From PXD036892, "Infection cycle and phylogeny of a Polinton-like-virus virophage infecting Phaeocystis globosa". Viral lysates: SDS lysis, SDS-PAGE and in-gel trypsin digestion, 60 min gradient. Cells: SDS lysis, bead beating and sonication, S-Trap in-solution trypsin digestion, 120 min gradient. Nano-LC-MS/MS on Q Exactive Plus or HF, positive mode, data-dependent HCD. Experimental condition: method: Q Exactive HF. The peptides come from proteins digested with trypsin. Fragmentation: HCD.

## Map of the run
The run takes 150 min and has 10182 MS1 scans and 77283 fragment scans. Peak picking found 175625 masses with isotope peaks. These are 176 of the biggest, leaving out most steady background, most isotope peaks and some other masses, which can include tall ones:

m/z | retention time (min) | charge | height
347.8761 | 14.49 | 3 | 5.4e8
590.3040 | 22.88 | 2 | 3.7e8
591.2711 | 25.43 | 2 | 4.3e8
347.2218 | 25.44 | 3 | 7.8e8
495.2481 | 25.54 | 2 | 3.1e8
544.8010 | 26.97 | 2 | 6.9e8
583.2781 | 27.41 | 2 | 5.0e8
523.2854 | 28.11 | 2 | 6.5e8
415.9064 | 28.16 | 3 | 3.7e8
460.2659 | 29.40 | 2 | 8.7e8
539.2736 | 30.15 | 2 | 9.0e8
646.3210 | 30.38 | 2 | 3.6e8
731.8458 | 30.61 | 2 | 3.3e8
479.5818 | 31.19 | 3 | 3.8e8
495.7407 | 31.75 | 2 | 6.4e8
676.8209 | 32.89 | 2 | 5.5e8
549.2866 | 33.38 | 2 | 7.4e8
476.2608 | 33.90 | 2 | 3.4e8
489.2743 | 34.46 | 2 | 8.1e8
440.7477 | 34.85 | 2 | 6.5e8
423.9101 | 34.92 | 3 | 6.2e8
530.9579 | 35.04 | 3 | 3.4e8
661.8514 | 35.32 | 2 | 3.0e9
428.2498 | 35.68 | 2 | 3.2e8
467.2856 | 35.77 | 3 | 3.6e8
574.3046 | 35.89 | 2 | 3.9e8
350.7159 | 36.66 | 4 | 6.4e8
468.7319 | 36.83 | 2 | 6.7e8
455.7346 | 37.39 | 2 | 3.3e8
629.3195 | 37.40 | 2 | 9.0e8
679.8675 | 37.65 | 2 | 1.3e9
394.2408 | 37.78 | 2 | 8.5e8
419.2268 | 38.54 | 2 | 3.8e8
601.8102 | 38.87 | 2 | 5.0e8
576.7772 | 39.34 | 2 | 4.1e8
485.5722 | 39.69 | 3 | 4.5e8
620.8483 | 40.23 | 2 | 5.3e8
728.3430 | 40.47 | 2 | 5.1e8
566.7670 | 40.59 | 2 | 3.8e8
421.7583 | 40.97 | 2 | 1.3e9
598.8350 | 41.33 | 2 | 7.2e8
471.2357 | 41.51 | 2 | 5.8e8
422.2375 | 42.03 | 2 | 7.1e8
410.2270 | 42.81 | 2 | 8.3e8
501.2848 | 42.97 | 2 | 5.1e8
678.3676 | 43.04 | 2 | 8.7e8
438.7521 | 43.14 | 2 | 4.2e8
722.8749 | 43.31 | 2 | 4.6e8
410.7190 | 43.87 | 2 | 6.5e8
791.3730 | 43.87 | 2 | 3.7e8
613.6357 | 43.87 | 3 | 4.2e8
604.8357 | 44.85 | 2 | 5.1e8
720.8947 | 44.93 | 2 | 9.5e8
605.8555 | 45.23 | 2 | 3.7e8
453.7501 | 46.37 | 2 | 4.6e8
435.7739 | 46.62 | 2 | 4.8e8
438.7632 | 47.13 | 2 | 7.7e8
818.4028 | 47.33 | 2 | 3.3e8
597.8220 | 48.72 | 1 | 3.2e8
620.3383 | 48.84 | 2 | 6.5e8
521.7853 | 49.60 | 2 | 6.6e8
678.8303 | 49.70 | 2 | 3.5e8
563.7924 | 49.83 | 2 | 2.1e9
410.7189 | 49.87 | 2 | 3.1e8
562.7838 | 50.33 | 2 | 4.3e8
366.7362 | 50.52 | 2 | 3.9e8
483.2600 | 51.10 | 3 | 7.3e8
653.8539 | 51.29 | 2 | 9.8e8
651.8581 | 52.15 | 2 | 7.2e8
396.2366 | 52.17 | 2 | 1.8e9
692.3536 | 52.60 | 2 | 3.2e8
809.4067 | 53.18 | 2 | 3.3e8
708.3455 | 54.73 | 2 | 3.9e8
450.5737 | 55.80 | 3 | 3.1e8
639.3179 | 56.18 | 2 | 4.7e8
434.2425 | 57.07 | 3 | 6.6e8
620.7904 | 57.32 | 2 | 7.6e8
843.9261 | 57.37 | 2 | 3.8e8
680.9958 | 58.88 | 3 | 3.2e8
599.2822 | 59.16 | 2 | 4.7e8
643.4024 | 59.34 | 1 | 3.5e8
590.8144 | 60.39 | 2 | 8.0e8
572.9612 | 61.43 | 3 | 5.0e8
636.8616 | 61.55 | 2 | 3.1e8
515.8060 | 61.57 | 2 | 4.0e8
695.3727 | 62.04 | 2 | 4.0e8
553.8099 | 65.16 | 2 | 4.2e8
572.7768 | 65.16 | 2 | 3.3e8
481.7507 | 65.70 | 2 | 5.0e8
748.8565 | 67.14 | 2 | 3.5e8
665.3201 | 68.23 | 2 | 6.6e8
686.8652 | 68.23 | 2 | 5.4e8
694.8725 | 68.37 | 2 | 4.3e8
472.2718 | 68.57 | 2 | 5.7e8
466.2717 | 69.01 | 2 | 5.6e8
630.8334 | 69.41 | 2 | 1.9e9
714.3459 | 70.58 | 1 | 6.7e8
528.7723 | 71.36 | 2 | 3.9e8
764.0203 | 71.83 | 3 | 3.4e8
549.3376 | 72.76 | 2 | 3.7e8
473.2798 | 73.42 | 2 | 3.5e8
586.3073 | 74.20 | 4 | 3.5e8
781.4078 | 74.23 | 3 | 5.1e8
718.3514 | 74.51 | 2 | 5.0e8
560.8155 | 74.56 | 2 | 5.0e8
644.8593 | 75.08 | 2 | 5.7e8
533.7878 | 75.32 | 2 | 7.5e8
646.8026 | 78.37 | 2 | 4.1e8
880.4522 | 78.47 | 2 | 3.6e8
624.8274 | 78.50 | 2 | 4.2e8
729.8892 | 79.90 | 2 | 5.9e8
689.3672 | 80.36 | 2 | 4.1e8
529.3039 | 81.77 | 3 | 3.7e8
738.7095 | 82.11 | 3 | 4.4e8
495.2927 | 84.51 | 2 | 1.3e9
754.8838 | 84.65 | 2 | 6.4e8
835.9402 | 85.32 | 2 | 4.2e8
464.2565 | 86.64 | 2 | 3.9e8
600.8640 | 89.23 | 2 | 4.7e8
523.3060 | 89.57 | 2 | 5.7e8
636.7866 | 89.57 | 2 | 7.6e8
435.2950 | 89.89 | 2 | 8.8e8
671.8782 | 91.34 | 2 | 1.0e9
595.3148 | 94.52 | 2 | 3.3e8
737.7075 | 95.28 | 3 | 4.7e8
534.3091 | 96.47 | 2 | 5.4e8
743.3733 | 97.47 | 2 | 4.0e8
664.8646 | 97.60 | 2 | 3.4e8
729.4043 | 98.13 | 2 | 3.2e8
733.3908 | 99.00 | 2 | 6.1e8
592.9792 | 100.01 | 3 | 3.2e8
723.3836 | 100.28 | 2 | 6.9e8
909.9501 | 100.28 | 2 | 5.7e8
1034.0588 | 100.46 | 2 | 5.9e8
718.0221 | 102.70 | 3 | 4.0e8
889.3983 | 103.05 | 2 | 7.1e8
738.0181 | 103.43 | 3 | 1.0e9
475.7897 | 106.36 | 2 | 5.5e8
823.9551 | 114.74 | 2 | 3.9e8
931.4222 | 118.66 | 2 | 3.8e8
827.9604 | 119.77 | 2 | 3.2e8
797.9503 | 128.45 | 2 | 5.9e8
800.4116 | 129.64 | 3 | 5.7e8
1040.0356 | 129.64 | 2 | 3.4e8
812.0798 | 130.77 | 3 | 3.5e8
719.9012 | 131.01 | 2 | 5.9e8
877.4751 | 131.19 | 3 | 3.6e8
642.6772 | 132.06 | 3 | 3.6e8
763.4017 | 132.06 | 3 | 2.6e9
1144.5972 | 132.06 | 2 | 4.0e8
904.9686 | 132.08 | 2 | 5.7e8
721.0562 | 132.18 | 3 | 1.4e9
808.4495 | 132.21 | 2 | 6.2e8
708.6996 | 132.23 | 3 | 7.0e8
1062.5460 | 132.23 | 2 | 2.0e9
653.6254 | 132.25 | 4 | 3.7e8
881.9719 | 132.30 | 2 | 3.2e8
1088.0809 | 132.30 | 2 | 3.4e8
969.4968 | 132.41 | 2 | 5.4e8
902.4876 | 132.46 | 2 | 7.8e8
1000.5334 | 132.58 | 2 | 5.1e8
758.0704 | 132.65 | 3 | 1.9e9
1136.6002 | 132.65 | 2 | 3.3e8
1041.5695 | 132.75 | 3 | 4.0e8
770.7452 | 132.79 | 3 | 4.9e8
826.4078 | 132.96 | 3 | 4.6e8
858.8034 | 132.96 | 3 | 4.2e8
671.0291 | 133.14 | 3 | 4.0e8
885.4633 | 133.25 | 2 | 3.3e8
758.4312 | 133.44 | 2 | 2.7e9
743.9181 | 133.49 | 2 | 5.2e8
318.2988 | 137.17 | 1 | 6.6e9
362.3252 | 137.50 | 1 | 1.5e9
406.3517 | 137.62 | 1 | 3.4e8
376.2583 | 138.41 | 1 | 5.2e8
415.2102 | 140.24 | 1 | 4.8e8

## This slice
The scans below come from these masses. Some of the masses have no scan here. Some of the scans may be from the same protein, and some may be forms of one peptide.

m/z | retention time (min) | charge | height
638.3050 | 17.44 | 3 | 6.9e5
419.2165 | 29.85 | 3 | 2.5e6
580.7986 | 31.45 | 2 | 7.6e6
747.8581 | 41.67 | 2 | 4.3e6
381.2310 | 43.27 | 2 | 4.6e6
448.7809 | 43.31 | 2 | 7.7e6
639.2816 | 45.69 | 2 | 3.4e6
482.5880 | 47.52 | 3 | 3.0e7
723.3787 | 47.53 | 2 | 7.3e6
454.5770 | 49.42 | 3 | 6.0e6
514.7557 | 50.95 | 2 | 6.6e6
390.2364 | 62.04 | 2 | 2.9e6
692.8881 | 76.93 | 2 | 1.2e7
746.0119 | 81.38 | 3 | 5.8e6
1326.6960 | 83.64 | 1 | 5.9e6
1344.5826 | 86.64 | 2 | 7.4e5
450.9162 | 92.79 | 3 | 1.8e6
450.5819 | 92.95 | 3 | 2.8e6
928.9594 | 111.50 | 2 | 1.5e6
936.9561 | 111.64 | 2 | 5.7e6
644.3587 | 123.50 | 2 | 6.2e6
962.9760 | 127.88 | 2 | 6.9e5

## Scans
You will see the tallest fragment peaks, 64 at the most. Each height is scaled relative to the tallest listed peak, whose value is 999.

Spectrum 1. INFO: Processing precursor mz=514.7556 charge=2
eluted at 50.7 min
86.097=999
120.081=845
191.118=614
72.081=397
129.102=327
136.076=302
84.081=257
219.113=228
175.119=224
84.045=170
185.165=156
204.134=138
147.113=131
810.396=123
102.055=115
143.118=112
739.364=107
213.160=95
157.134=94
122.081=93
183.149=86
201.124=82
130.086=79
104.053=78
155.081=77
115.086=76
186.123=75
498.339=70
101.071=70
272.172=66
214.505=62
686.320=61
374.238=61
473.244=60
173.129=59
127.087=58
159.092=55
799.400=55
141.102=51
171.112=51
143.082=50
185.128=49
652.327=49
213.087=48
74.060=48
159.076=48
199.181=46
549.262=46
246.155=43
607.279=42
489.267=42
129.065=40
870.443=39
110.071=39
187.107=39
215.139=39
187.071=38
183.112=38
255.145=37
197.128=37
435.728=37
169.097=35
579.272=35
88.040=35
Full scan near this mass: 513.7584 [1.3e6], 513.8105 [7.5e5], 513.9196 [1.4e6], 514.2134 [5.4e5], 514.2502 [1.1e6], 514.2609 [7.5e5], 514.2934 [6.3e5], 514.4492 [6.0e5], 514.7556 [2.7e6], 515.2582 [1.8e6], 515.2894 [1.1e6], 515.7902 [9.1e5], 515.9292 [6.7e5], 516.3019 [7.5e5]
Fragment annotation:
147.11: y1 +K
204.13: y2 +G
374.24: y4 +GI
489.27: y5 +D
652.33: y6 +Y
739.36: y7 +S
810.40: y8 +A
219.11: b2 +AF
129.10: y1-H2O
130.09: y1-NH3
186.12: y2-H2O
187.11: y2-NH3
191.12: a2
143.12: int. GI-CO
159.08: int. AS
171.11: int. GI
84.08: imm. K-NH3
86.10: imm. L/I
88.04: imm. D
120.08: imm. F
136.08: imm. Y
Likeliest peptide: AFASYDGIGK
Match confidence: confident
Source protein: ABC1 atypical kinase-like domain-containing protein (PANT1444_LOCUS1696, A0A7S0E079, Phaeocystis antarctica)

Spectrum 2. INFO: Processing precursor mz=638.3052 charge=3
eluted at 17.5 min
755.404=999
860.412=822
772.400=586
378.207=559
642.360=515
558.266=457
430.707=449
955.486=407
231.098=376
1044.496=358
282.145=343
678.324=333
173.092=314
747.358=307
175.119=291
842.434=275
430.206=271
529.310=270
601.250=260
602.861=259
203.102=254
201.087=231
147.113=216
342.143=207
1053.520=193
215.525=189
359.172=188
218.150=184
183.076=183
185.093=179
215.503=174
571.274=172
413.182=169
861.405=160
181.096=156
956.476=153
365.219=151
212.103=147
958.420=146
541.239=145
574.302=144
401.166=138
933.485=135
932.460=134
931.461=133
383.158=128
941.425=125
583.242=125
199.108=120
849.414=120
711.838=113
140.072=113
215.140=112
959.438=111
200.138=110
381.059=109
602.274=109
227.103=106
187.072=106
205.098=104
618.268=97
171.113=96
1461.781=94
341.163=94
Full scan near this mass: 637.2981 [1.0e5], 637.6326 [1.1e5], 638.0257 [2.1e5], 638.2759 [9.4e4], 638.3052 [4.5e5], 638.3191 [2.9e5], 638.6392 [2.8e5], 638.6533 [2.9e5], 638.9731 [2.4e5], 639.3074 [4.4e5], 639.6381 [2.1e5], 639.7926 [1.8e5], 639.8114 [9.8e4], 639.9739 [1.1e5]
Fragment annotation: -
Likeliest peptide: not identified

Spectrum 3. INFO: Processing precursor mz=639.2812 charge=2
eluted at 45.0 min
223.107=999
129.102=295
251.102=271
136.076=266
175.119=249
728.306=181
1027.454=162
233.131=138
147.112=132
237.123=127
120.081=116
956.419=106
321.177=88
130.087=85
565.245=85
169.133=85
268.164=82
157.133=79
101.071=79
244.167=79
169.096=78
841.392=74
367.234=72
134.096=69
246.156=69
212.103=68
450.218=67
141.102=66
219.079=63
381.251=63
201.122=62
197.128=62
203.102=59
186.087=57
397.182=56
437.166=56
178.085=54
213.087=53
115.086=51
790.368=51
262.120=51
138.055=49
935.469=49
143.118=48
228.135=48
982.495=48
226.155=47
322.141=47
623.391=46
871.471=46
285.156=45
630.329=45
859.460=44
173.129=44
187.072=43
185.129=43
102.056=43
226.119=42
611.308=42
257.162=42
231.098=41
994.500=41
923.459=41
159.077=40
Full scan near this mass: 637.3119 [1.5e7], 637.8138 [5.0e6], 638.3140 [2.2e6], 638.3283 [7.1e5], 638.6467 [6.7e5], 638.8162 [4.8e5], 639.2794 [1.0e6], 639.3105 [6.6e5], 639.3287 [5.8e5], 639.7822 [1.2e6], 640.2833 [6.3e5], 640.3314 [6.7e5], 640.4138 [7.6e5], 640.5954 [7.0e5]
Fragment annotation:
147.11: y1 +K
321.18: y3 +SS
450.22: y4 +E
565.25: y5 +D
728.31: y6 +Y
841.39: y7 +I
956.42: y8 +D
1027.45: y9 +A
251.10: b2 +SY
322.14: b3 +A
437.17: b4 +D
129.10: y1-H2O
130.09: y1-NH3
223.11: a2
159.08: int. AD-CO
187.07: int. AD
102.06: imm. E
136.08: imm. Y
Likeliest peptide: SYADIYDESSK
Match confidence: confident
Source protein: ABC1 atypical kinase-like domain-containing protein (PANT1444_LOCUS1696, A0A7S0E079, Phaeocystis antarctica)

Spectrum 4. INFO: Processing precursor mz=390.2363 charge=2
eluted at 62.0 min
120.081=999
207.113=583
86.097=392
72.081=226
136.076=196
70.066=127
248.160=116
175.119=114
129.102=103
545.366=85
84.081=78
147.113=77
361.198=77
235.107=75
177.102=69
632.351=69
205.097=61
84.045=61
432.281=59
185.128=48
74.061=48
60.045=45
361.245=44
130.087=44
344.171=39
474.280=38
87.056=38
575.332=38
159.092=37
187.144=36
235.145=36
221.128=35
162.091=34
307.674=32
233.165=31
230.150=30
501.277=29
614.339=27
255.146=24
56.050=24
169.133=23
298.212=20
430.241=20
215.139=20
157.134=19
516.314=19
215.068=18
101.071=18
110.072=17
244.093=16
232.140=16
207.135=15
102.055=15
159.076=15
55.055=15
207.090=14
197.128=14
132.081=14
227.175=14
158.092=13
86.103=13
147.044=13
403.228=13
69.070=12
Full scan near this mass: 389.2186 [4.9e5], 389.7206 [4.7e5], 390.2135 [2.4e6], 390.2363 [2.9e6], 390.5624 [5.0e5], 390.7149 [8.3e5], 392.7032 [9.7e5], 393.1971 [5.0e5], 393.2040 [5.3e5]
Fragment annotation:
147.11: y1 +K
248.16: y2 +T
361.25: y3 +L
432.28: y4 +A
545.37: y5 +L
235.11: b2 +SF
129.10: y1-H2O
130.09: y1-NH3
230.15: y2-H2O
60.05: a1
207.11: a2
157.13: int. LA-CO
185.13: int. LA
187.14: int. LT-CO
197.13: int. LT-H2O
215.14: int. LT
298.21: int. LAL
74.06: imm. T
84.08: imm. K-NH3
86.10: imm. L/I
120.08: imm. F
Likeliest peptide: SFLALTK
Match confidence: confident
Source protein: CCR4-NOT transcription complex subunit 10 (PANT1444_LOCUS12925, A0A7S0EVC9, Phaeocystis antarctica)

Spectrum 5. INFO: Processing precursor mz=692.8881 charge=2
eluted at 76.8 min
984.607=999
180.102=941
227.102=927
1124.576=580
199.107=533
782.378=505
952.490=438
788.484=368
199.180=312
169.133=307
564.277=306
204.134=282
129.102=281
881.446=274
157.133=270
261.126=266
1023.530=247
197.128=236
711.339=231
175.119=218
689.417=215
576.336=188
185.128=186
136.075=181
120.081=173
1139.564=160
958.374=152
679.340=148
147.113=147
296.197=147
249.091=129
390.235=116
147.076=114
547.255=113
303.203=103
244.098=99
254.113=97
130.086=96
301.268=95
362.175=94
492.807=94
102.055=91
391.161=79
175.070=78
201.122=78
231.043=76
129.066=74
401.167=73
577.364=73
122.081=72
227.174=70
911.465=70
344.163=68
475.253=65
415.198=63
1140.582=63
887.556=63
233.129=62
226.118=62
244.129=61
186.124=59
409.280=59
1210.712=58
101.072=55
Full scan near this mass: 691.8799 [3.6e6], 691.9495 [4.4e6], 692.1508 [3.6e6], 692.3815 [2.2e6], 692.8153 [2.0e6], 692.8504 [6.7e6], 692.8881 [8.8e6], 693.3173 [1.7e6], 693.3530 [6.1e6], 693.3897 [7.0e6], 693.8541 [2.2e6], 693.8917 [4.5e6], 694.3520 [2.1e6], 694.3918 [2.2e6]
Fragment annotation:
147.11: y1 +K
204.13: y2 +G
303.20: y3 +V
390.24: y4 +S
576.34: y6 +SV
689.42: y7 +L
788.48: y8 +V
887.56: y9 +V
984.61: y10 +P
492.81: y10^2+
1210.71: y12 +PE
175.07: b2 +SS
401.17: b4 +PE
129.10: y1-H2O
130.09: y1-NH3
186.12: y2-H2O
254.11: b3-H2O
147.08: a2
244.13: a3
296.20: int. PVV
409.28: int. PVVL
102.06: imm. E
Likeliest peptide: SSPEPVVLSVSVGK
Match confidence: confident
Source protein: Nucleoplasmin-like domain-containing protein (PANT1444_LOCUS16819, A0A7S0F4A1, Phaeocystis antarctica)

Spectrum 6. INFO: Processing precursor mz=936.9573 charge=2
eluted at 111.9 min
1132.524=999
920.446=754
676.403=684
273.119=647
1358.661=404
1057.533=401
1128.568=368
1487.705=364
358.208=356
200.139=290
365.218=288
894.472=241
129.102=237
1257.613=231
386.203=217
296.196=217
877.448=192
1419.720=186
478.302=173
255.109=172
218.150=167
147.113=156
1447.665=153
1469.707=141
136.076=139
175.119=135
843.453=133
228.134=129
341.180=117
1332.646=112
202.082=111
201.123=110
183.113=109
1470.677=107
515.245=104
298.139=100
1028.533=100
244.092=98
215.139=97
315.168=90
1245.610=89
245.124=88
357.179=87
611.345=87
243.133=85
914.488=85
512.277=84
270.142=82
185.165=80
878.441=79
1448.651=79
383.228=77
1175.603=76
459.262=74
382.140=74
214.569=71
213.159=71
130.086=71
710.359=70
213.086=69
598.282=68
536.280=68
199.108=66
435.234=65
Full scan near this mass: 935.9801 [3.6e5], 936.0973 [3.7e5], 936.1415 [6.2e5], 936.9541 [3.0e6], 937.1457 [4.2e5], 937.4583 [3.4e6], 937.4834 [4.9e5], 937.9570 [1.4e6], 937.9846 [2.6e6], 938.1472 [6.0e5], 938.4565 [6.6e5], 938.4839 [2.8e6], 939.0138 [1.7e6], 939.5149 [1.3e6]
Fragment annotation:
147.11: y1 +K
218.15: y2 +A
365.22: y3 +F
478.30: y4 +L
676.40: y6 +PT
894.47: y7 +W[+31.9898]
1057.53: y8 +Y
1128.57: y9 +A
1257.61: y10 +E
1358.66: y11 +T
1487.71: y12 +E
273.12: b3 +ASN
386.20: b4 +I
515.25: b5 +E
129.10: y1-H2O
130.09: y1-NH3
200.14: y2-H2O
201.12: y2-NH3
877.45: y7-NH3
1470.68: y12-NH3
255.11: b3-H2O
598.28: b6-H2O
245.12: a3
358.21: a4
199.11: int. PT
202.08: int. SN
215.14: int. TL
228.13: int. NI
243.13: int. IE
315.17: int. SNI
357.18: int. NIE
382.14: int. YW[+31.9898]
459.26: int. PTLF
136.08: imm. Y
Likeliest peptide: ASNIETEAYW[+31.9898]PTLFAK
Match confidence: probable
Source protein: 60S acidic ribosomal protein P1 (PANT1444_LOCUS2006, A0A7S0E2D2, Phaeocystis antarctica)

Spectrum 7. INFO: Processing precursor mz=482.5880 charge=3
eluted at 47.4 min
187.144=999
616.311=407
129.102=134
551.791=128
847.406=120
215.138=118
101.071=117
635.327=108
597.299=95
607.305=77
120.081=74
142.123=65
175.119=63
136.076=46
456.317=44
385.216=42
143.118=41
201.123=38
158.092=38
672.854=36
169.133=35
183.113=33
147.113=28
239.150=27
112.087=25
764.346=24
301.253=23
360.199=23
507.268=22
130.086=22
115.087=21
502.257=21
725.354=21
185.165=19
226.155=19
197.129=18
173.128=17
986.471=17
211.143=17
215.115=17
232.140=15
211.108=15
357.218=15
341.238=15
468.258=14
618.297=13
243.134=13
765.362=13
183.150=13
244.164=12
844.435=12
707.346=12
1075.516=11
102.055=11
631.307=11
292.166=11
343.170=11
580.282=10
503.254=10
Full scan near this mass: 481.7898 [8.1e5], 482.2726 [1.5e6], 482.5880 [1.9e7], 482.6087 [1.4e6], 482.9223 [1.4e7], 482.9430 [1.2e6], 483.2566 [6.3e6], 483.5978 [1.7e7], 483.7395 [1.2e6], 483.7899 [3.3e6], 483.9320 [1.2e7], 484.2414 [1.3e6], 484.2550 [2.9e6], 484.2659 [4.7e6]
Fragment annotation:
175.12: y1 +R
232.14: y2 +G
360.20: y3 +Q
507.27: y4 +F
635.33: y5 +Q
847.41: y7 +PD
502.26: y8^2+ +R
551.79: y9^2+ +V
616.31: y10^2+ +E
672.85: y11^2+ +I
215.14: b2 +TI
158.09: y1-NH3
215.12: y2-NH3
343.17: y3-NH3
618.30: y5-NH3
986.47: y8-NH3
607.31: y10-H2O^2+
197.13: b2-H2O
187.14: a2
243.13: int. IE
385.22: int. EVR
468.26: int. VRPD
101.07: imm. Q
102.06: imm. E
112.09: imm. R-NH3
120.08: imm. F
Likeliest peptide: TIEVRPDQFQGR
Match confidence: confident
Source protein: RRM domain-containing protein (PANT1444_LOCUS2942, A0A7S0E283, Phaeocystis antarctica)

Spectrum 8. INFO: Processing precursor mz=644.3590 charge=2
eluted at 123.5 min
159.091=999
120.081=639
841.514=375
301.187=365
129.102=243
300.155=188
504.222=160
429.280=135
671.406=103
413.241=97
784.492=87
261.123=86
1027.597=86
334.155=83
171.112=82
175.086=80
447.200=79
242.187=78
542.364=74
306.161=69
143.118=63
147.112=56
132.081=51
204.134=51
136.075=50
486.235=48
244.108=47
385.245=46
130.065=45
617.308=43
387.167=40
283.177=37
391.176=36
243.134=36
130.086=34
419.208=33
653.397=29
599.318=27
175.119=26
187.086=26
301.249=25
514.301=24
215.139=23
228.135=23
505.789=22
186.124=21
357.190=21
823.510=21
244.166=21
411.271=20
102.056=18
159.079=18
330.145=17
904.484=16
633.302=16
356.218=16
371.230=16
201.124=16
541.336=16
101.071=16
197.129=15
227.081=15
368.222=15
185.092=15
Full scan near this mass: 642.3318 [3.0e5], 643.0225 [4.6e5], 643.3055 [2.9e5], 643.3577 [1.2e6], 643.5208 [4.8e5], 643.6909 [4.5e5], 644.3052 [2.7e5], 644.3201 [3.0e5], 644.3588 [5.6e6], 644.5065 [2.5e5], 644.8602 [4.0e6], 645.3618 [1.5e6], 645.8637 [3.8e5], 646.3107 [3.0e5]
Fragment annotation:
147.11: y1 +K
204.13: y2 +G
301.19: y3 +P
429.28: y4 +K
542.36: y5 +I
671.41: y6 +E
784.49: y7 +L
841.51: y8 +G
1027.60: y9 +W
514.30: y9^2+
261.12: b2 +[+42.0106]-AF
447.20: b3 +W
504.22: b4 +G
617.31: b5 +L
129.10: y1-H2O
130.09: y1-NH3
186.12: y2-H2O
283.18: y3-H2O
411.27: y4-H2O
653.40: y6-H2O
823.51: y8-H2O
505.79: y9-NH3^2+
419.21: a3
143.12: int. GL-CO
171.11: int. GL
215.14: int. LE-CO
242.19: int. IK
243.13: int. LE
244.11: int. WG
300.16: int. GLE
306.16: int. FW-CO
334.16: int. FW
356.22: int. LEI
357.19: int. WGL
371.23: int. EIK
391.18: int. FWG
413.24: int. GLEI
486.24: int. WGLE
102.06: imm. E
120.08: imm. F
159.09: imm. W
Likeliest peptide: [+42.0106]-AFWGLEIKPGK
Match confidence: confident
Source protein: Nucleoplasmin-like domain-containing protein (PANT1444_LOCUS16819, A0A7S0F4A1, Phaeocystis antarctica)

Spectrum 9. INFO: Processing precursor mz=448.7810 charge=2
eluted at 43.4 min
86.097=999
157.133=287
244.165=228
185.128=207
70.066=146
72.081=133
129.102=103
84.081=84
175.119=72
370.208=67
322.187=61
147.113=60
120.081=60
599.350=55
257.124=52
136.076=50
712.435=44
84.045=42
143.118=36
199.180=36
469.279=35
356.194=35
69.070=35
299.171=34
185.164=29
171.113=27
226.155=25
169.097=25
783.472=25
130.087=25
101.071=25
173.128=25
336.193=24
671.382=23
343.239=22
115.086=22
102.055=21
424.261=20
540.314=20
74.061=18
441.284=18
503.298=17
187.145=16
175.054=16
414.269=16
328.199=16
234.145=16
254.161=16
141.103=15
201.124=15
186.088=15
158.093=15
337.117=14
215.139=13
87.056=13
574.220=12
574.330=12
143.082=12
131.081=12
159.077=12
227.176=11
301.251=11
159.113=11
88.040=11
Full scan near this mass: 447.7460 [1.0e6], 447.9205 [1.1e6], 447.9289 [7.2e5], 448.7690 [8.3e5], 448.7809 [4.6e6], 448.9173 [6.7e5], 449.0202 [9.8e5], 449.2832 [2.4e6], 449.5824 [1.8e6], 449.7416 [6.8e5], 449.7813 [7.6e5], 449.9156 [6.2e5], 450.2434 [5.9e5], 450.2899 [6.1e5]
Fragment annotation:
147.11: y1 +K
244.17: y2 +P
414.27: y4 +AV
599.35: y6 +GQ
712.44: y7 +L
783.47: y8 +A
185.13: b2 +IA
129.10: y1-H2O
130.09: y1-NH3
226.16: y2-H2O
157.13: a2
143.12: int. LG-CO
158.09: int. GQ-CO
171.11: int. LG
186.09: int. GQ
257.12: int. GQA
299.17: int. LGQ
356.19: int. GQAV
370.21: int. ALGQ
70.07: imm. P
72.08: imm. V
84.05: imm. Q-NH3
84.08: imm. K-NH3
86.10: imm. L/I
101.07: imm. Q
Likeliest peptide: IALGQAVPK
Match confidence: confident
Source protein: 60S acidic ribosomal protein P1 (PANT1444_LOCUS2006, A0A7S0E2D2, Phaeocystis antarctica)

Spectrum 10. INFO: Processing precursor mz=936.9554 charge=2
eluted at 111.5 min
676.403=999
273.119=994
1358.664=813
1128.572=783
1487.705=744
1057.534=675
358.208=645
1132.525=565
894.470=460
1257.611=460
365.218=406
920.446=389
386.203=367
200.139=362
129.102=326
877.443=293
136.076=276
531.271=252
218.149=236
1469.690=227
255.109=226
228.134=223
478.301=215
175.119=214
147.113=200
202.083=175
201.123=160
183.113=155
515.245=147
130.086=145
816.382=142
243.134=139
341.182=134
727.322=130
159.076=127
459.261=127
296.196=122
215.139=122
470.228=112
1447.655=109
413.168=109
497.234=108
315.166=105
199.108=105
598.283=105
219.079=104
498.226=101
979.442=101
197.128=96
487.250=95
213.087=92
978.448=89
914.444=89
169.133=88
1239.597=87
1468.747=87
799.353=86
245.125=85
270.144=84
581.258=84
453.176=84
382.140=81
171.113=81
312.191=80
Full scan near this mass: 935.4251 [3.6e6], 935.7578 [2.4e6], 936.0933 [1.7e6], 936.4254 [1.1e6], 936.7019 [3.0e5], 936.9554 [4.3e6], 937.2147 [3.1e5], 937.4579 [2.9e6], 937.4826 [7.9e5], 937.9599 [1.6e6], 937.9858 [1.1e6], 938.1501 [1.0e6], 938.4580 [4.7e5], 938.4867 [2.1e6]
The same precursor as scan 6 and at about the same time. Recurring here: that scan's y4, y6, y7, y8, y9, y10, y11 and y12.
Fragment annotation:
147.11: y1 +K
218.15: y2 +A
365.22: y3 +F
478.30: y4 +L
676.40: y6 +PT
894.47: y7 +W[+31.9898]
1057.53: y8 +Y
1128.57: y9 +A
1257.61: y10 +E
1358.66: y11 +T
1487.71: y12 +E
159.08: b2 +AS
273.12: b3 +N
386.20: b4 +I
515.25: b5 +E
979.44: b9
129.10: y1-H2O
130.09: y1-NH3
200.14: y2-H2O
201.12: y2-NH3
877.44: y7-NH3
1239.60: y10-H2O
1469.69: y12-H2O
255.11: b3-H2O
497.23: b5-H2O
598.28: b6-H2O
727.32: b7-H2O
799.35: b8-NH3
245.13: a3
358.21: a4
487.25: a5
171.11: int. PT-CO
197.13: int. TL-H2O
199.11: int. PT
202.08: int. SN
215.14: int. TL
228.13: int. NI
243.13: int. IE
312.19: int. PTL
315.17: int. SNI
382.14: int. YW[+31.9898]
453.18: int. AYW[+31.9898]
459.26: int. PTLF
136.08: imm. Y
Likeliest peptide: ASNIETEAYW[+31.9898]PTLFAK
Match confidence: probable
Source protein: 60S acidic ribosomal protein P1 (PANT1444_LOCUS2006, A0A7S0E2D2, Phaeocystis antarctica)

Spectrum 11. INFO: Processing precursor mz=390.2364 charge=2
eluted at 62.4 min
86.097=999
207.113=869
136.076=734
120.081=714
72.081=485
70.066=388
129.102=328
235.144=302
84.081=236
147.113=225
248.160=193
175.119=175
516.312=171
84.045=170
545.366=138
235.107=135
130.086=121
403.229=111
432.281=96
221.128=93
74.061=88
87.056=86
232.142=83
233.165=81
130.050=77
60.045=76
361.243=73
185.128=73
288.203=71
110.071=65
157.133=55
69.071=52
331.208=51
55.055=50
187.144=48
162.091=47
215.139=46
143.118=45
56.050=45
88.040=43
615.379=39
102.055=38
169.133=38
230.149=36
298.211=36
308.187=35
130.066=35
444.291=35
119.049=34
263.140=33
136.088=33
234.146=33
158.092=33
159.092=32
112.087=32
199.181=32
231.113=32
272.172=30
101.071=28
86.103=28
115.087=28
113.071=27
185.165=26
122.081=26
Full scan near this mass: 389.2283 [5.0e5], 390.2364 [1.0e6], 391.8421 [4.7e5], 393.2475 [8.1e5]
Same precursor as scan 4 and at about the same time. Shared peaks include scan 4's b2, y1, y2, y3, y4 and y5.
Fragment annotation:
147.11: y1 +K
248.16: y2 +T
361.24: y3 +L
432.28: y4 +A
545.37: y5 +L
235.11: b2 +SF
129.10: y1-H2O
130.09: y1-NH3
230.15: y2-H2O
60.05: a1
207.11: a2
157.13: int. LA-CO
185.13: int. LA
187.14: int. LT-CO
215.14: int. LT
298.21: int. LAL
74.06: imm. T
84.08: imm. K-NH3
86.10: imm. L/I
120.08: imm. F
Likeliest peptide: SFLALTK
Match confidence: confident
Source protein: CCR4-NOT transcription complex subunit 10 (PANT1444_LOCUS12925, A0A7S0EVC9, Phaeocystis antarctica)

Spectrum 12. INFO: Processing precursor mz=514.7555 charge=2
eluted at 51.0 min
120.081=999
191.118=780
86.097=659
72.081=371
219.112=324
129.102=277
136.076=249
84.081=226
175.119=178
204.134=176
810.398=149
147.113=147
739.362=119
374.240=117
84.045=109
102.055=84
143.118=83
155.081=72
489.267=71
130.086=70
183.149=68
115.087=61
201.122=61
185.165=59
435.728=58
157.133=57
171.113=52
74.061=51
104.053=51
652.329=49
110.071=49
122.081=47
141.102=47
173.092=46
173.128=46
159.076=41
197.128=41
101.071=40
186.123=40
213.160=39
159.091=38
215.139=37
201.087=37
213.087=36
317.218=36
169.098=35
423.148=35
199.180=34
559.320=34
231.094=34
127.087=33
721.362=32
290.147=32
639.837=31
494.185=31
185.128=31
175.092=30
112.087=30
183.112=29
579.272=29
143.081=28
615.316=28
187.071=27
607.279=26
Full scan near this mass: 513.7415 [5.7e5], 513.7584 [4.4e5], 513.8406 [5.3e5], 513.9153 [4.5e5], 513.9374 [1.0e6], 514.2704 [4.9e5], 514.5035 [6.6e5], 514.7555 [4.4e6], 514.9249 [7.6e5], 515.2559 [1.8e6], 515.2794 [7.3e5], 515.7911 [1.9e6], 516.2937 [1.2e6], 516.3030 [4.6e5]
Same precursor as scan 1 and at about the same time. The peaks in common include that scan's b2, y1, y2, y4, y5, y6, y7 and y8.
Fragment annotation:
147.11: y1 +K
204.13: y2 +G
317.22: y3 +I
374.24: y4 +G
489.27: y5 +D
652.33: y6 +Y
739.36: y7 +S
810.40: y8 +A
219.11: b2 +AF
290.15: b3 +A
129.10: y1-H2O
130.09: y1-NH3
186.12: y2-H2O
191.12: a2
143.12: int. GI-CO
159.08: int. AS
171.11: int. GI
423.15: int. SYDG
84.08: imm. K-NH3
86.10: imm. L/I
120.08: imm. F
136.08: imm. Y
Likeliest peptide: AFASYDGIGK
Match confidence: confident
Source protein: ABC1 atypical kinase-like domain-containing protein (PANT1444_LOCUS1696, A0A7S0E079, Phaeocystis antarctica)

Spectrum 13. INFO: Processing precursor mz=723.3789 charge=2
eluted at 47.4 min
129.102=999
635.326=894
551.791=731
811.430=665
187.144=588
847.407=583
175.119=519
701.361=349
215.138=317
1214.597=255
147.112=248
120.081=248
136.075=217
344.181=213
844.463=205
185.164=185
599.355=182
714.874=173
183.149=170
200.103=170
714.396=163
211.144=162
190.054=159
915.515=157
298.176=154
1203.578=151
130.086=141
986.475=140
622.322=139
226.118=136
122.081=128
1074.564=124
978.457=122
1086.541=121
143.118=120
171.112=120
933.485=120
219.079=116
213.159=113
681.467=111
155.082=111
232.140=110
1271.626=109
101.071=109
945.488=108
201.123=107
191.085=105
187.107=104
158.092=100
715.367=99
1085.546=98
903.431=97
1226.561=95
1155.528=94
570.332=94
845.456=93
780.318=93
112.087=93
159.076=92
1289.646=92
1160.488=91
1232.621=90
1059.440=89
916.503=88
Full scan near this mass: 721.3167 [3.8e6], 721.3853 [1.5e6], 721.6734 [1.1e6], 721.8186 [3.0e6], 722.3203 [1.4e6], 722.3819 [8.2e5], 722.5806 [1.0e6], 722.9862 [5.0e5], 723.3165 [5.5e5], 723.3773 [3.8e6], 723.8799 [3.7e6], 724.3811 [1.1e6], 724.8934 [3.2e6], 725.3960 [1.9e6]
Same neutral mass as scan 7, at another charge and at about the same time. The peaks in common include scan 7's b2, y1, y2, y5, y7 and y9^2+.
Fragment annotation:
175.12: y1 +R
232.14: y2 +G
635.33: y5 +QFQ
847.41: y7 +PD
551.79: y9^2+ +VR
215.14: b2 +TI
344.18: b3 +E
599.36: b5 +VR
811.43: b7 +PD
1086.54: b9 +QF
1214.60: b10 +Q
1271.63: b11 +G
158.09: y1-NH3
986.48: y8-NH3
1085.55: y9-NH3
187.14: a2
714.87: prec-NH3^2+
101.07: imm. Q
112.09: imm. R-NH3
120.08: imm. F
Likeliest peptide: TIEVRPDQFQGR
Match confidence: confident
Source protein: RRM domain-containing protein (PANT1444_LOCUS2942, A0A7S0E283, Phaeocystis antarctica)

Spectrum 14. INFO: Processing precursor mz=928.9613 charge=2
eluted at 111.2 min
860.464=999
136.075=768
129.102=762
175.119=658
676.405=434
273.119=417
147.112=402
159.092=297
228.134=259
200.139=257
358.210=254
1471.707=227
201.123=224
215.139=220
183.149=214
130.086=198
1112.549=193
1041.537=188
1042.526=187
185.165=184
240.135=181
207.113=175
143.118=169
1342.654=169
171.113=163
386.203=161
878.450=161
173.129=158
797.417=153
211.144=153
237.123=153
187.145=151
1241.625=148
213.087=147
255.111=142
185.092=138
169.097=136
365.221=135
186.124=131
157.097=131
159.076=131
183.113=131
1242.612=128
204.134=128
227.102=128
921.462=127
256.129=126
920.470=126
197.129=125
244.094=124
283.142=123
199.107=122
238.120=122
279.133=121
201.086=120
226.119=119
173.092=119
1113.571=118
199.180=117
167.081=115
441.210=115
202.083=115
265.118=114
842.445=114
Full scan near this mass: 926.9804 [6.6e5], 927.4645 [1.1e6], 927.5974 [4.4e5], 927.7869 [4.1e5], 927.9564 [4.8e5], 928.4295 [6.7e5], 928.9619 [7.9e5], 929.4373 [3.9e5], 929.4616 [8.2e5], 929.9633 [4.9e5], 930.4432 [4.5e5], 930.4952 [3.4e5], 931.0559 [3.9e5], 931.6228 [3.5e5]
Relative to scan 10, this peptide measures about 15.99 Da lighter. Recurring here: scan 10's b2, b3, b4, y1, y3 and y6. Moved by the same mass: that scan's y8 to 1041.54, y10 to 1241.63, y11 to 1342.65, y12 to 1471.71.
Fragment annotation:
147.11: y1 +K
365.22: y3 +FA
676.41: y6 +PTL
1041.54: y8 +YW[+15.9949]
1241.63: y10 +EA
1342.65: y11 +T
1471.71: y12 +E
159.08: b2 +AS
273.12: b3 +N
386.20: b4 +I
129.10: y1-H2O
130.09: y1-NH3
200.14: y2-H2O
201.12: y2-NH3
860.46: y7-H2O
255.11: b3-H2O
358.21: a4
136.08: imm. Y
159.09: imm. W
Likeliest peptide: ASNIETEAYW[+15.9949]PTLFAK
Match confidence: likely
Source protein: 60S acidic ribosomal protein P1 (PANT1444_LOCUS2006, A0A7S0E2D2, Phaeocystis antarctica), if the peptide is right

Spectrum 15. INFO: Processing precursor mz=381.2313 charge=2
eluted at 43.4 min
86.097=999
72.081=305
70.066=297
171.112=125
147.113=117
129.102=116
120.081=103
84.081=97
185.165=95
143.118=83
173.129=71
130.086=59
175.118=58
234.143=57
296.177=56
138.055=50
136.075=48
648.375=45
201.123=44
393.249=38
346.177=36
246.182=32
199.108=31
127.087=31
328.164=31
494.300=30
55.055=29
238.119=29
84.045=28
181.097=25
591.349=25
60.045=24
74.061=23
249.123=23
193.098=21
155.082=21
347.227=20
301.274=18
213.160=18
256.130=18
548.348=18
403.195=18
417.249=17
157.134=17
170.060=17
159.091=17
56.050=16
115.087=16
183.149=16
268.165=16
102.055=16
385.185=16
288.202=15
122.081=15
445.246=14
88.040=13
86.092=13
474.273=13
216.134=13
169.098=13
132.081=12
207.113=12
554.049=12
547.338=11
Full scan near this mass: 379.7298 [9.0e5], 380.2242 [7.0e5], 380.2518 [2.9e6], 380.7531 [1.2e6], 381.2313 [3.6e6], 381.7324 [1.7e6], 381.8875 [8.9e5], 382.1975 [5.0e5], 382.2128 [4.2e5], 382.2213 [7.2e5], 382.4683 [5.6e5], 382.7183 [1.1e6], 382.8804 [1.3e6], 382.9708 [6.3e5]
Fragment annotation:
147.11: y1 +K
246.18: y2 +V
393.25: y3 +F
494.30: y4 +T
591.35: y5 +P
296.18: y5^2+
648.38: y6 +G
171.11: b2 +LG
268.17: b3 +P
129.10: y1-H2O
130.09: y1-NH3
143.12: a2
127.09: int. GP-CO
155.08: int. GP
181.10: int. PT-H2O
199.11: int. PT
238.12: int. GPT-H2O
249.12: int. TF
256.13: int. GPT
328.16: int. PTF-H2O
346.18: int. PTF
403.20: int. GPTF
445.25: int. PTFV
70.07: imm. P
72.08: imm. V
74.06: imm. T
84.08: imm. K-NH3
86.10: imm. L/I
120.08: imm. F
Likeliest peptide: LGPTFVK
Match confidence: confident
Source protein: ABC1 atypical kinase-like domain-containing protein (PANT1444_LOCUS1696, A0A7S0E079, Phaeocystis antarctica)

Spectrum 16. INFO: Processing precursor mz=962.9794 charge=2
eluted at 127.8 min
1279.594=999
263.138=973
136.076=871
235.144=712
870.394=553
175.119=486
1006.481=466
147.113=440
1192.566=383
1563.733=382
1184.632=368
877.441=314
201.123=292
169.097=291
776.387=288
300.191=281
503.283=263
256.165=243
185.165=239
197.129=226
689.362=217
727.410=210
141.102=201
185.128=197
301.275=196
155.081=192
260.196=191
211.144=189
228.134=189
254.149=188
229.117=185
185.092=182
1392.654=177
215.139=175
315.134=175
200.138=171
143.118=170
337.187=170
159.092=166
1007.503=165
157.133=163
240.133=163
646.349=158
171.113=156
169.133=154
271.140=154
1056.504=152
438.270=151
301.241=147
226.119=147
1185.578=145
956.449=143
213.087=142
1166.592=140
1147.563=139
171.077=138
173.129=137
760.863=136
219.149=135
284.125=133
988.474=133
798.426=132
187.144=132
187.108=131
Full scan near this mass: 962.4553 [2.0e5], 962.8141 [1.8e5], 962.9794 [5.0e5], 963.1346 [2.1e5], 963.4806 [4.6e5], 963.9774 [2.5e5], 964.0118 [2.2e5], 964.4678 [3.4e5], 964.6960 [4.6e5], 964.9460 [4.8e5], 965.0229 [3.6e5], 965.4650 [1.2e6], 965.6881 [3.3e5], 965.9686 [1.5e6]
Fragment annotation:
147.11: y1 +K
260.20: y2 +L
503.28: y4 +QD
689.36: y5 +W
776.39: y6 +S
877.44: y7 +T
1006.48: y8 +E
1192.57: y9 +W
1279.59: y10 +S
1392.65: y11 +L
1563.73: y13 +GN
263.14: b2 +VY
646.35: b6
988.47: y8-H2O
235.14: a2
173.13: int. LS-CO
200.14: int. NL-CO
201.12: int. LS
228.13: int. NL
229.12: int. DL
271.14: int. VGN
136.08: imm. Y
159.09: imm. W
Likeliest peptide: VYVGNLSWETSWQDLK
Match confidence: confident
Source protein: RRM domain-containing protein (PANT1444_LOCUS2942, A0A7S0E283, Phaeocystis antarctica)

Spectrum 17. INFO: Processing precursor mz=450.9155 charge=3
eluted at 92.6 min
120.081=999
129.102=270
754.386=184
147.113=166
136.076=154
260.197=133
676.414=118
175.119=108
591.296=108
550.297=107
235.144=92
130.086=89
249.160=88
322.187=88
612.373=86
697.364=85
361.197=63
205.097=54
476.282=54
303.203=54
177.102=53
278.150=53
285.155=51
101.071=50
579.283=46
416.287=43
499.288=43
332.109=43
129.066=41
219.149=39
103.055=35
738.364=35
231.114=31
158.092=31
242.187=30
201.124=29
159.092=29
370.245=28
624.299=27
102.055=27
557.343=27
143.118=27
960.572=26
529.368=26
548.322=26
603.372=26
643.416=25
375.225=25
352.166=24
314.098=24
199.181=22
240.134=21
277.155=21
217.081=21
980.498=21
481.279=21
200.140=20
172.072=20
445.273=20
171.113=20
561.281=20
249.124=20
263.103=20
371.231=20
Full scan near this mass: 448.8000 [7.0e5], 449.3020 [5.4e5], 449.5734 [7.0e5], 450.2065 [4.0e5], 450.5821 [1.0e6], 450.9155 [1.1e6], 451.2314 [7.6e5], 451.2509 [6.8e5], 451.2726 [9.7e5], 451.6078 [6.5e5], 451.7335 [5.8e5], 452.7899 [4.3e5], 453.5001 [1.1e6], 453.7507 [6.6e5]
Fragment annotation:
147.11: y1 +K
260.20: y2 +L
375.23: y3 +D
591.30: y5 +DT
738.36: y6 +F
980.50: y8 +EL
129.07: b2 +AG
370.25: b4 +LK
499.29: b5 +E
612.37: b6 +L
129.10: y1-H2O
130.09: y1-NH3
242.19: y2-H2O
481.28: b5-H2O
101.07: a2
143.12: int. GL-CO
171.11: int. GL
217.08: int. DT
263.10: int. FD
314.10: int. DTD-H2O
332.11: int. DTD
371.23: int. LKE
102.06: imm. E
120.08: imm. F
Likeliest peptide: AGLKELFDTDLK picked at isotope +1
Match confidence: confident
Source protein: ABC1 atypical kinase-like domain-containing protein (PANT1444_LOCUS1696, A0A7S0E079, Phaeocystis antarctica)

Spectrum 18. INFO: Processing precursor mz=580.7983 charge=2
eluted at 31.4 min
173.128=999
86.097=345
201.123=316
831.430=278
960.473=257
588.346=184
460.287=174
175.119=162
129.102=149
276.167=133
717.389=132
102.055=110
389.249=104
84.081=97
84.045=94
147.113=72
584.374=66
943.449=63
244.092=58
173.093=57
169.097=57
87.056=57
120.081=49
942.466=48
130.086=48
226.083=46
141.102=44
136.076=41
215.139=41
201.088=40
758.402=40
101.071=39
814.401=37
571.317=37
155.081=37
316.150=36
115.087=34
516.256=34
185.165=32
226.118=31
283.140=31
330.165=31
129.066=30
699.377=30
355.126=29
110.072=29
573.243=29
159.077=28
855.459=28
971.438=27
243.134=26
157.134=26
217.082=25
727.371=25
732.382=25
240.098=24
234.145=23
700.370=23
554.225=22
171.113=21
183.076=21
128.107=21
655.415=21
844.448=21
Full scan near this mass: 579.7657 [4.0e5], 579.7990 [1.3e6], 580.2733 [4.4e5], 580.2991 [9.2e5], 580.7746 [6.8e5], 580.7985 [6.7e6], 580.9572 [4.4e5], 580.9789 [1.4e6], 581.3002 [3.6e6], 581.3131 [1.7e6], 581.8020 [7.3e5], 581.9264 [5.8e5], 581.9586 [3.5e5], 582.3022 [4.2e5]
Fragment annotation:
276.17: y2 +SR[+14.0157]
389.25: y3 +L
460.29: y4 +A
588.35: y5 +Q
717.39: y6 +E
831.43: y7 +N
960.47: y8 +E
201.12: b2 +SL
330.17: b3 +E
571.32: y5-NH3
699.38: y6-H2O
814.40: y7-NH3
942.47: y8-H2O
943.45: y8-NH3
173.13: a2
215.14: int. LE-CO
226.08: int. EN-H2O
243.13: int. LE
244.09: int. EN
84.05: imm. E-H2O
86.10: imm. L/I
87.06: imm. N
101.07: imm. Q
102.06: imm. E
Likeliest peptide: SLENEQALSR[+14.0157]
Match confidence: possible
Source protein: ABC1 atypical kinase-like domain-containing protein (PANT1444_LOCUS1696, A0A7S0E079, Phaeocystis antarctica), if the peptide is right

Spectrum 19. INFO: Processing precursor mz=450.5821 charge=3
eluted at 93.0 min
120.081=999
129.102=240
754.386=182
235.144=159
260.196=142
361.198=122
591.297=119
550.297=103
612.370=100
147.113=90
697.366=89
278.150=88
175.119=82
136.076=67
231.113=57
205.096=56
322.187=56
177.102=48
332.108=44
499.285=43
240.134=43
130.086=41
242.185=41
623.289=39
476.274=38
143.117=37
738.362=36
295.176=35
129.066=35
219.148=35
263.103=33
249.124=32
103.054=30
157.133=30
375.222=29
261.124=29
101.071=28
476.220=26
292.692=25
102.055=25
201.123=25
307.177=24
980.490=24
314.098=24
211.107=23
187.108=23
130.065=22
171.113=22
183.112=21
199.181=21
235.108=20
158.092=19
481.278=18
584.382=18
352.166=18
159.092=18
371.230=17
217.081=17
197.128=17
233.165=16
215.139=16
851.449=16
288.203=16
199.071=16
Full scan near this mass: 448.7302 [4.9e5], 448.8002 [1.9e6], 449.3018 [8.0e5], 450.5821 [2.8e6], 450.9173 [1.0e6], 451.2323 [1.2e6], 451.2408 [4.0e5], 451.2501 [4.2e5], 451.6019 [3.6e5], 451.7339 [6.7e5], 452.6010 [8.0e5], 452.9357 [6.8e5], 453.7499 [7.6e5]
Fragment annotation:
147.11: y1 +K
260.20: y2 +L
375.22: y3 +D
476.27: y4 +T
591.30: y5 +D
738.36: y6 +F
851.45: y7 +L
980.49: y8 +E
129.07: b2 +AG
499.29: b5 +LKE
612.37: b6 +L
129.10: y1-H2O
130.09: y1-NH3
242.19: y2-H2O
481.28: b5-H2O
101.07: a2
143.12: int. GL-CO
171.11: int. GL
199.07: int. DT-H2O
217.08: int. DT
235.11: int. FD-CO
263.10: int. FD
314.10: int. DTD-H2O
332.11: int. DTD
371.23: int. LKE
102.06: imm. E
120.08: imm. F
Likeliest peptide: AGLKELFDTDLK
Match confidence: confident
Source protein: ABC1 atypical kinase-like domain-containing protein (PANT1444_LOCUS1696, A0A7S0E079, Phaeocystis antarctica)

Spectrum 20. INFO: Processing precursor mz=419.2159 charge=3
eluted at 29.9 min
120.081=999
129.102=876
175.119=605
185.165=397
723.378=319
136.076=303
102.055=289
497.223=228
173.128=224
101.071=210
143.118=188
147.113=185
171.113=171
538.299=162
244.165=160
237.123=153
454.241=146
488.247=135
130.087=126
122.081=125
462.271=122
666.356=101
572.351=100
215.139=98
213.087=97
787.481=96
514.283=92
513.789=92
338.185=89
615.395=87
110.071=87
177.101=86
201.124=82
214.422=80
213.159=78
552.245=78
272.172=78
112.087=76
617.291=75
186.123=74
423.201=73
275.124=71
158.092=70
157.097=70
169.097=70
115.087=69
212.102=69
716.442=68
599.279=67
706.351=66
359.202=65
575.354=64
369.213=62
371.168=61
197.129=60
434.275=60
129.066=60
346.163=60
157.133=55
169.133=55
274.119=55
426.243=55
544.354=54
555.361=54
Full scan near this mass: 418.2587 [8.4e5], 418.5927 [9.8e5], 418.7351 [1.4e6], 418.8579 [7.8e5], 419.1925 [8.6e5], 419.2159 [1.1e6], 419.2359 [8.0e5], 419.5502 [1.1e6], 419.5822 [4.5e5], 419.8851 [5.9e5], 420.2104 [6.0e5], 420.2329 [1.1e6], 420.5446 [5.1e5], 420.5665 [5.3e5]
Fragment annotation:
175.12: y1 +R
423.20: y3 +TM[+15.9949]
212.10: y3^2+
552.25: y4 +E
462.27: b4
575.35: b5 +L
158.09: y1-NH3
359.20: y3-CH4SO
488.25: y4-CH4SO
617.29: y5-CH4SO
434.28: a4
102.06: imm. E
112.09: imm. R-NH3
136.08: imm. Y
Likeliest peptide: KVAYLEETM[+15.9949]R
Match confidence: probable
Source protein: ABC1 atypical kinase-like domain-containing protein (PANT1444_LOCUS1696, A0A7S0E079, Phaeocystis antarctica)

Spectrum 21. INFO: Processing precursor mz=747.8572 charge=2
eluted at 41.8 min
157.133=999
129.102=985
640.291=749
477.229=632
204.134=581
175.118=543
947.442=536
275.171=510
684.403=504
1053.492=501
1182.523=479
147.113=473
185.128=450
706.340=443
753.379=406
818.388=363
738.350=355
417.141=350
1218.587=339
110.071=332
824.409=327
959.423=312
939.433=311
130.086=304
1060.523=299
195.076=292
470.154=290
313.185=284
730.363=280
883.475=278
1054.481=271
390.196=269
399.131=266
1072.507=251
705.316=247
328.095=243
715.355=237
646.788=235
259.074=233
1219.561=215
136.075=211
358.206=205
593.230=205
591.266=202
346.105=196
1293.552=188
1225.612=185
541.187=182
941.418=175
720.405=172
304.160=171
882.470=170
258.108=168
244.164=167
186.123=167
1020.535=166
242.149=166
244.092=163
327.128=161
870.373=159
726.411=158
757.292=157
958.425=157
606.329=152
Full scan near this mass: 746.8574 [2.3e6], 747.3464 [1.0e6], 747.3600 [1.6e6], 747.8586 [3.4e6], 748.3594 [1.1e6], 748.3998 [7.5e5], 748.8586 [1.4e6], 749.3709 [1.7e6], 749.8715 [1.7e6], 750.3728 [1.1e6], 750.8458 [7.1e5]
Fragment annotation:
147.11: y1 +K
390.20: y4 +GAD
477.23: y5 +S
640.29: y6 +Y
753.38: y7 +L
824.41: y8 +A
939.43: y9 +D
1053.49: y10 +N
1182.52: y11 +E
185.13: b2 +AL
313.19: b3 +Q
129.10: y1-H2O
130.09: y1-NH3
1293.55: y12-NH3
646.79: y12-H2O^2+
157.13: a2
244.09: int. GAD
136.08: imm. Y
Likeliest peptide: ALQENDALYSGADK
Match confidence: confident
Source protein: CCR4-NOT transcription complex subunit 10 (PANT1444_LOCUS12925, A0A7S0EVC9, Phaeocystis antarctica)

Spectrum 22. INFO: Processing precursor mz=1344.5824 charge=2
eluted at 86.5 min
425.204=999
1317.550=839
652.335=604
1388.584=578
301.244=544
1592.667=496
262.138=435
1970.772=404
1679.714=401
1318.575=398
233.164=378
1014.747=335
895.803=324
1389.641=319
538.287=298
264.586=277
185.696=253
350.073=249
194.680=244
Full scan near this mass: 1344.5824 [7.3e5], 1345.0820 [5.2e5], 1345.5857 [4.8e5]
Fragment annotation:
262.14: y2 +DK
425.20: y3 +Y
538.29: y4 +I
652.34: y5 +N
1388.58: y12
1592.67: y14 +GF
1679.71: y15 +S
233.16: a2
Likeliest peptide: LFN[+0.9840]QSGAGMTSGFSGADDQYNIYDK picked at isotope +1
Match confidence: likely
Other possibilities: LFNQ[+0.9840]SGAGMTSGFSGADDQYNIYDK picked at isotope +1 [unlikely]
Source protein: 60S acidic ribosomal protein P1 (PANT1444_LOCUS2006, A0A7S0E2D2, Phaeocystis antarctica)

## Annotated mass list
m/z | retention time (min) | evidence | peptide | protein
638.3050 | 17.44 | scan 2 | not assigned | -
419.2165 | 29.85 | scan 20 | KVAYLEETM[+15.9949]R | ABC1 atypical kinase-like domain-containing protein (A0A7S0E079)
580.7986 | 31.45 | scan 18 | SLENEQALSR[+14.0157] (uncertain) | ABC1 atypical kinase-like domain-containing protein (A0A7S0E079), if the peptide is right
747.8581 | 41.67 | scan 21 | ALQENDALYSGADK | CCR4-NOT transcription complex subunit 10 (A0A7S0EVC9)
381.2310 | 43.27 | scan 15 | LGPTFVK | ABC1 atypical kinase-like domain-containing protein (A0A7S0E079)
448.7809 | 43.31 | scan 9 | IALGQAVPK | 60S acidic ribosomal protein P1 (A0A7S0E2D2)
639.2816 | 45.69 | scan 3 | SYADIYDESSK | ABC1 atypical kinase-like domain-containing protein (A0A7S0E079)
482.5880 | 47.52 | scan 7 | TIEVRPDQFQGR | RRM domain-containing protein (A0A7S0E283)
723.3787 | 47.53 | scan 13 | TIEVRPDQFQGR | RRM domain-containing protein (A0A7S0E283)
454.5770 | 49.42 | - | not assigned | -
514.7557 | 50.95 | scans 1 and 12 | AFASYDGIGK | ABC1 atypical kinase-like domain-containing protein (A0A7S0E079)
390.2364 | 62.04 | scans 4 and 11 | SFLALTK | CCR4-NOT transcription complex subunit 10 (A0A7S0EVC9)
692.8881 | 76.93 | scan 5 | SSPEPVVLSVSVGK | Nucleoplasmin-like domain-containing protein (A0A7S0F4A1)
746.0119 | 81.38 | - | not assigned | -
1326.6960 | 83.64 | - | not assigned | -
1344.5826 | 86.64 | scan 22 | LFN[+0.9840]QSGAGMTSGFSGADDQYNIYDK picked at isotope +1 (uncertain) | 60S acidic ribosomal protein P1 (A0A7S0E2D2)
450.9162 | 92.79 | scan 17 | AGLKELFDTDLK picked at isotope +1 | ABC1 atypical kinase-like domain-containing protein (A0A7S0E079)
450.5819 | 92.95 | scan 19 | AGLKELFDTDLK | ABC1 atypical kinase-like domain-containing protein (A0A7S0E079)
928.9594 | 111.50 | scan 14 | ASNIETEAYW[+15.9949]PTLFAK (uncertain) | 60S acidic ribosomal protein P1 (A0A7S0E2D2), if the peptide is right
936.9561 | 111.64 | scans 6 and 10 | ASNIETEAYW[+31.9898]PTLFAK | 60S acidic ribosomal protein P1 (A0A7S0E2D2)
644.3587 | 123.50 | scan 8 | [+42.0106]-AFWGLEIKPGK | Nucleoplasmin-like domain-containing protein (A0A7S0F4A1)
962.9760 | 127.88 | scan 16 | VYVGNLSWETSWQDLK | RRM domain-containing protein (A0A7S0E283)

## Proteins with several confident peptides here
- Scans 1, 3, 12, 15, 17, 19 and 20: 5 peptides of ABC1 atypical kinase-like domain-containing protein (PANT1444_LOCUS1696, A0A7S0E079, Phaeocystis antarctica). These scans cover residues 239-245, 329-340, 362-372, 594-603 and 659-668 of its 758 residues. Scan 18 may belong here too.
- Scans 4, 11 and 21: 2 peptides of CCR4-NOT transcription complex subunit 10 (PANT1444_LOCUS12925, A0A7S0EVC9, Phaeocystis antarctica). These scans cover residues 194-200 and 346-359 of its 728 residues.
- Scans 5 and 8: 2 peptides of Nucleoplasmin-like domain-containing protein (PANT1444_LOCUS16819, A0A7S0F4A1, Phaeocystis antarctica). These scans cover residues 2-12 and 35-48 of its 204 residues.
- Scans 6, 9, 10 and 22: 3 peptides of 60S acidic ribosomal protein P1 (PANT1444_LOCUS2006, A0A7S0E2D2, Phaeocystis antarctica). These scans cover residues 60-75, 183-191 and 201-225 of its 350 residues. Scan 14 may belong here too.
- Scans 7, 13 and 16: 2 peptides of RRM domain-containing protein (PANT1444_LOCUS2942, A0A7S0E283, Phaeocystis antarctica). These scans cover residues 65-80 and 229-240 of its 240 residues.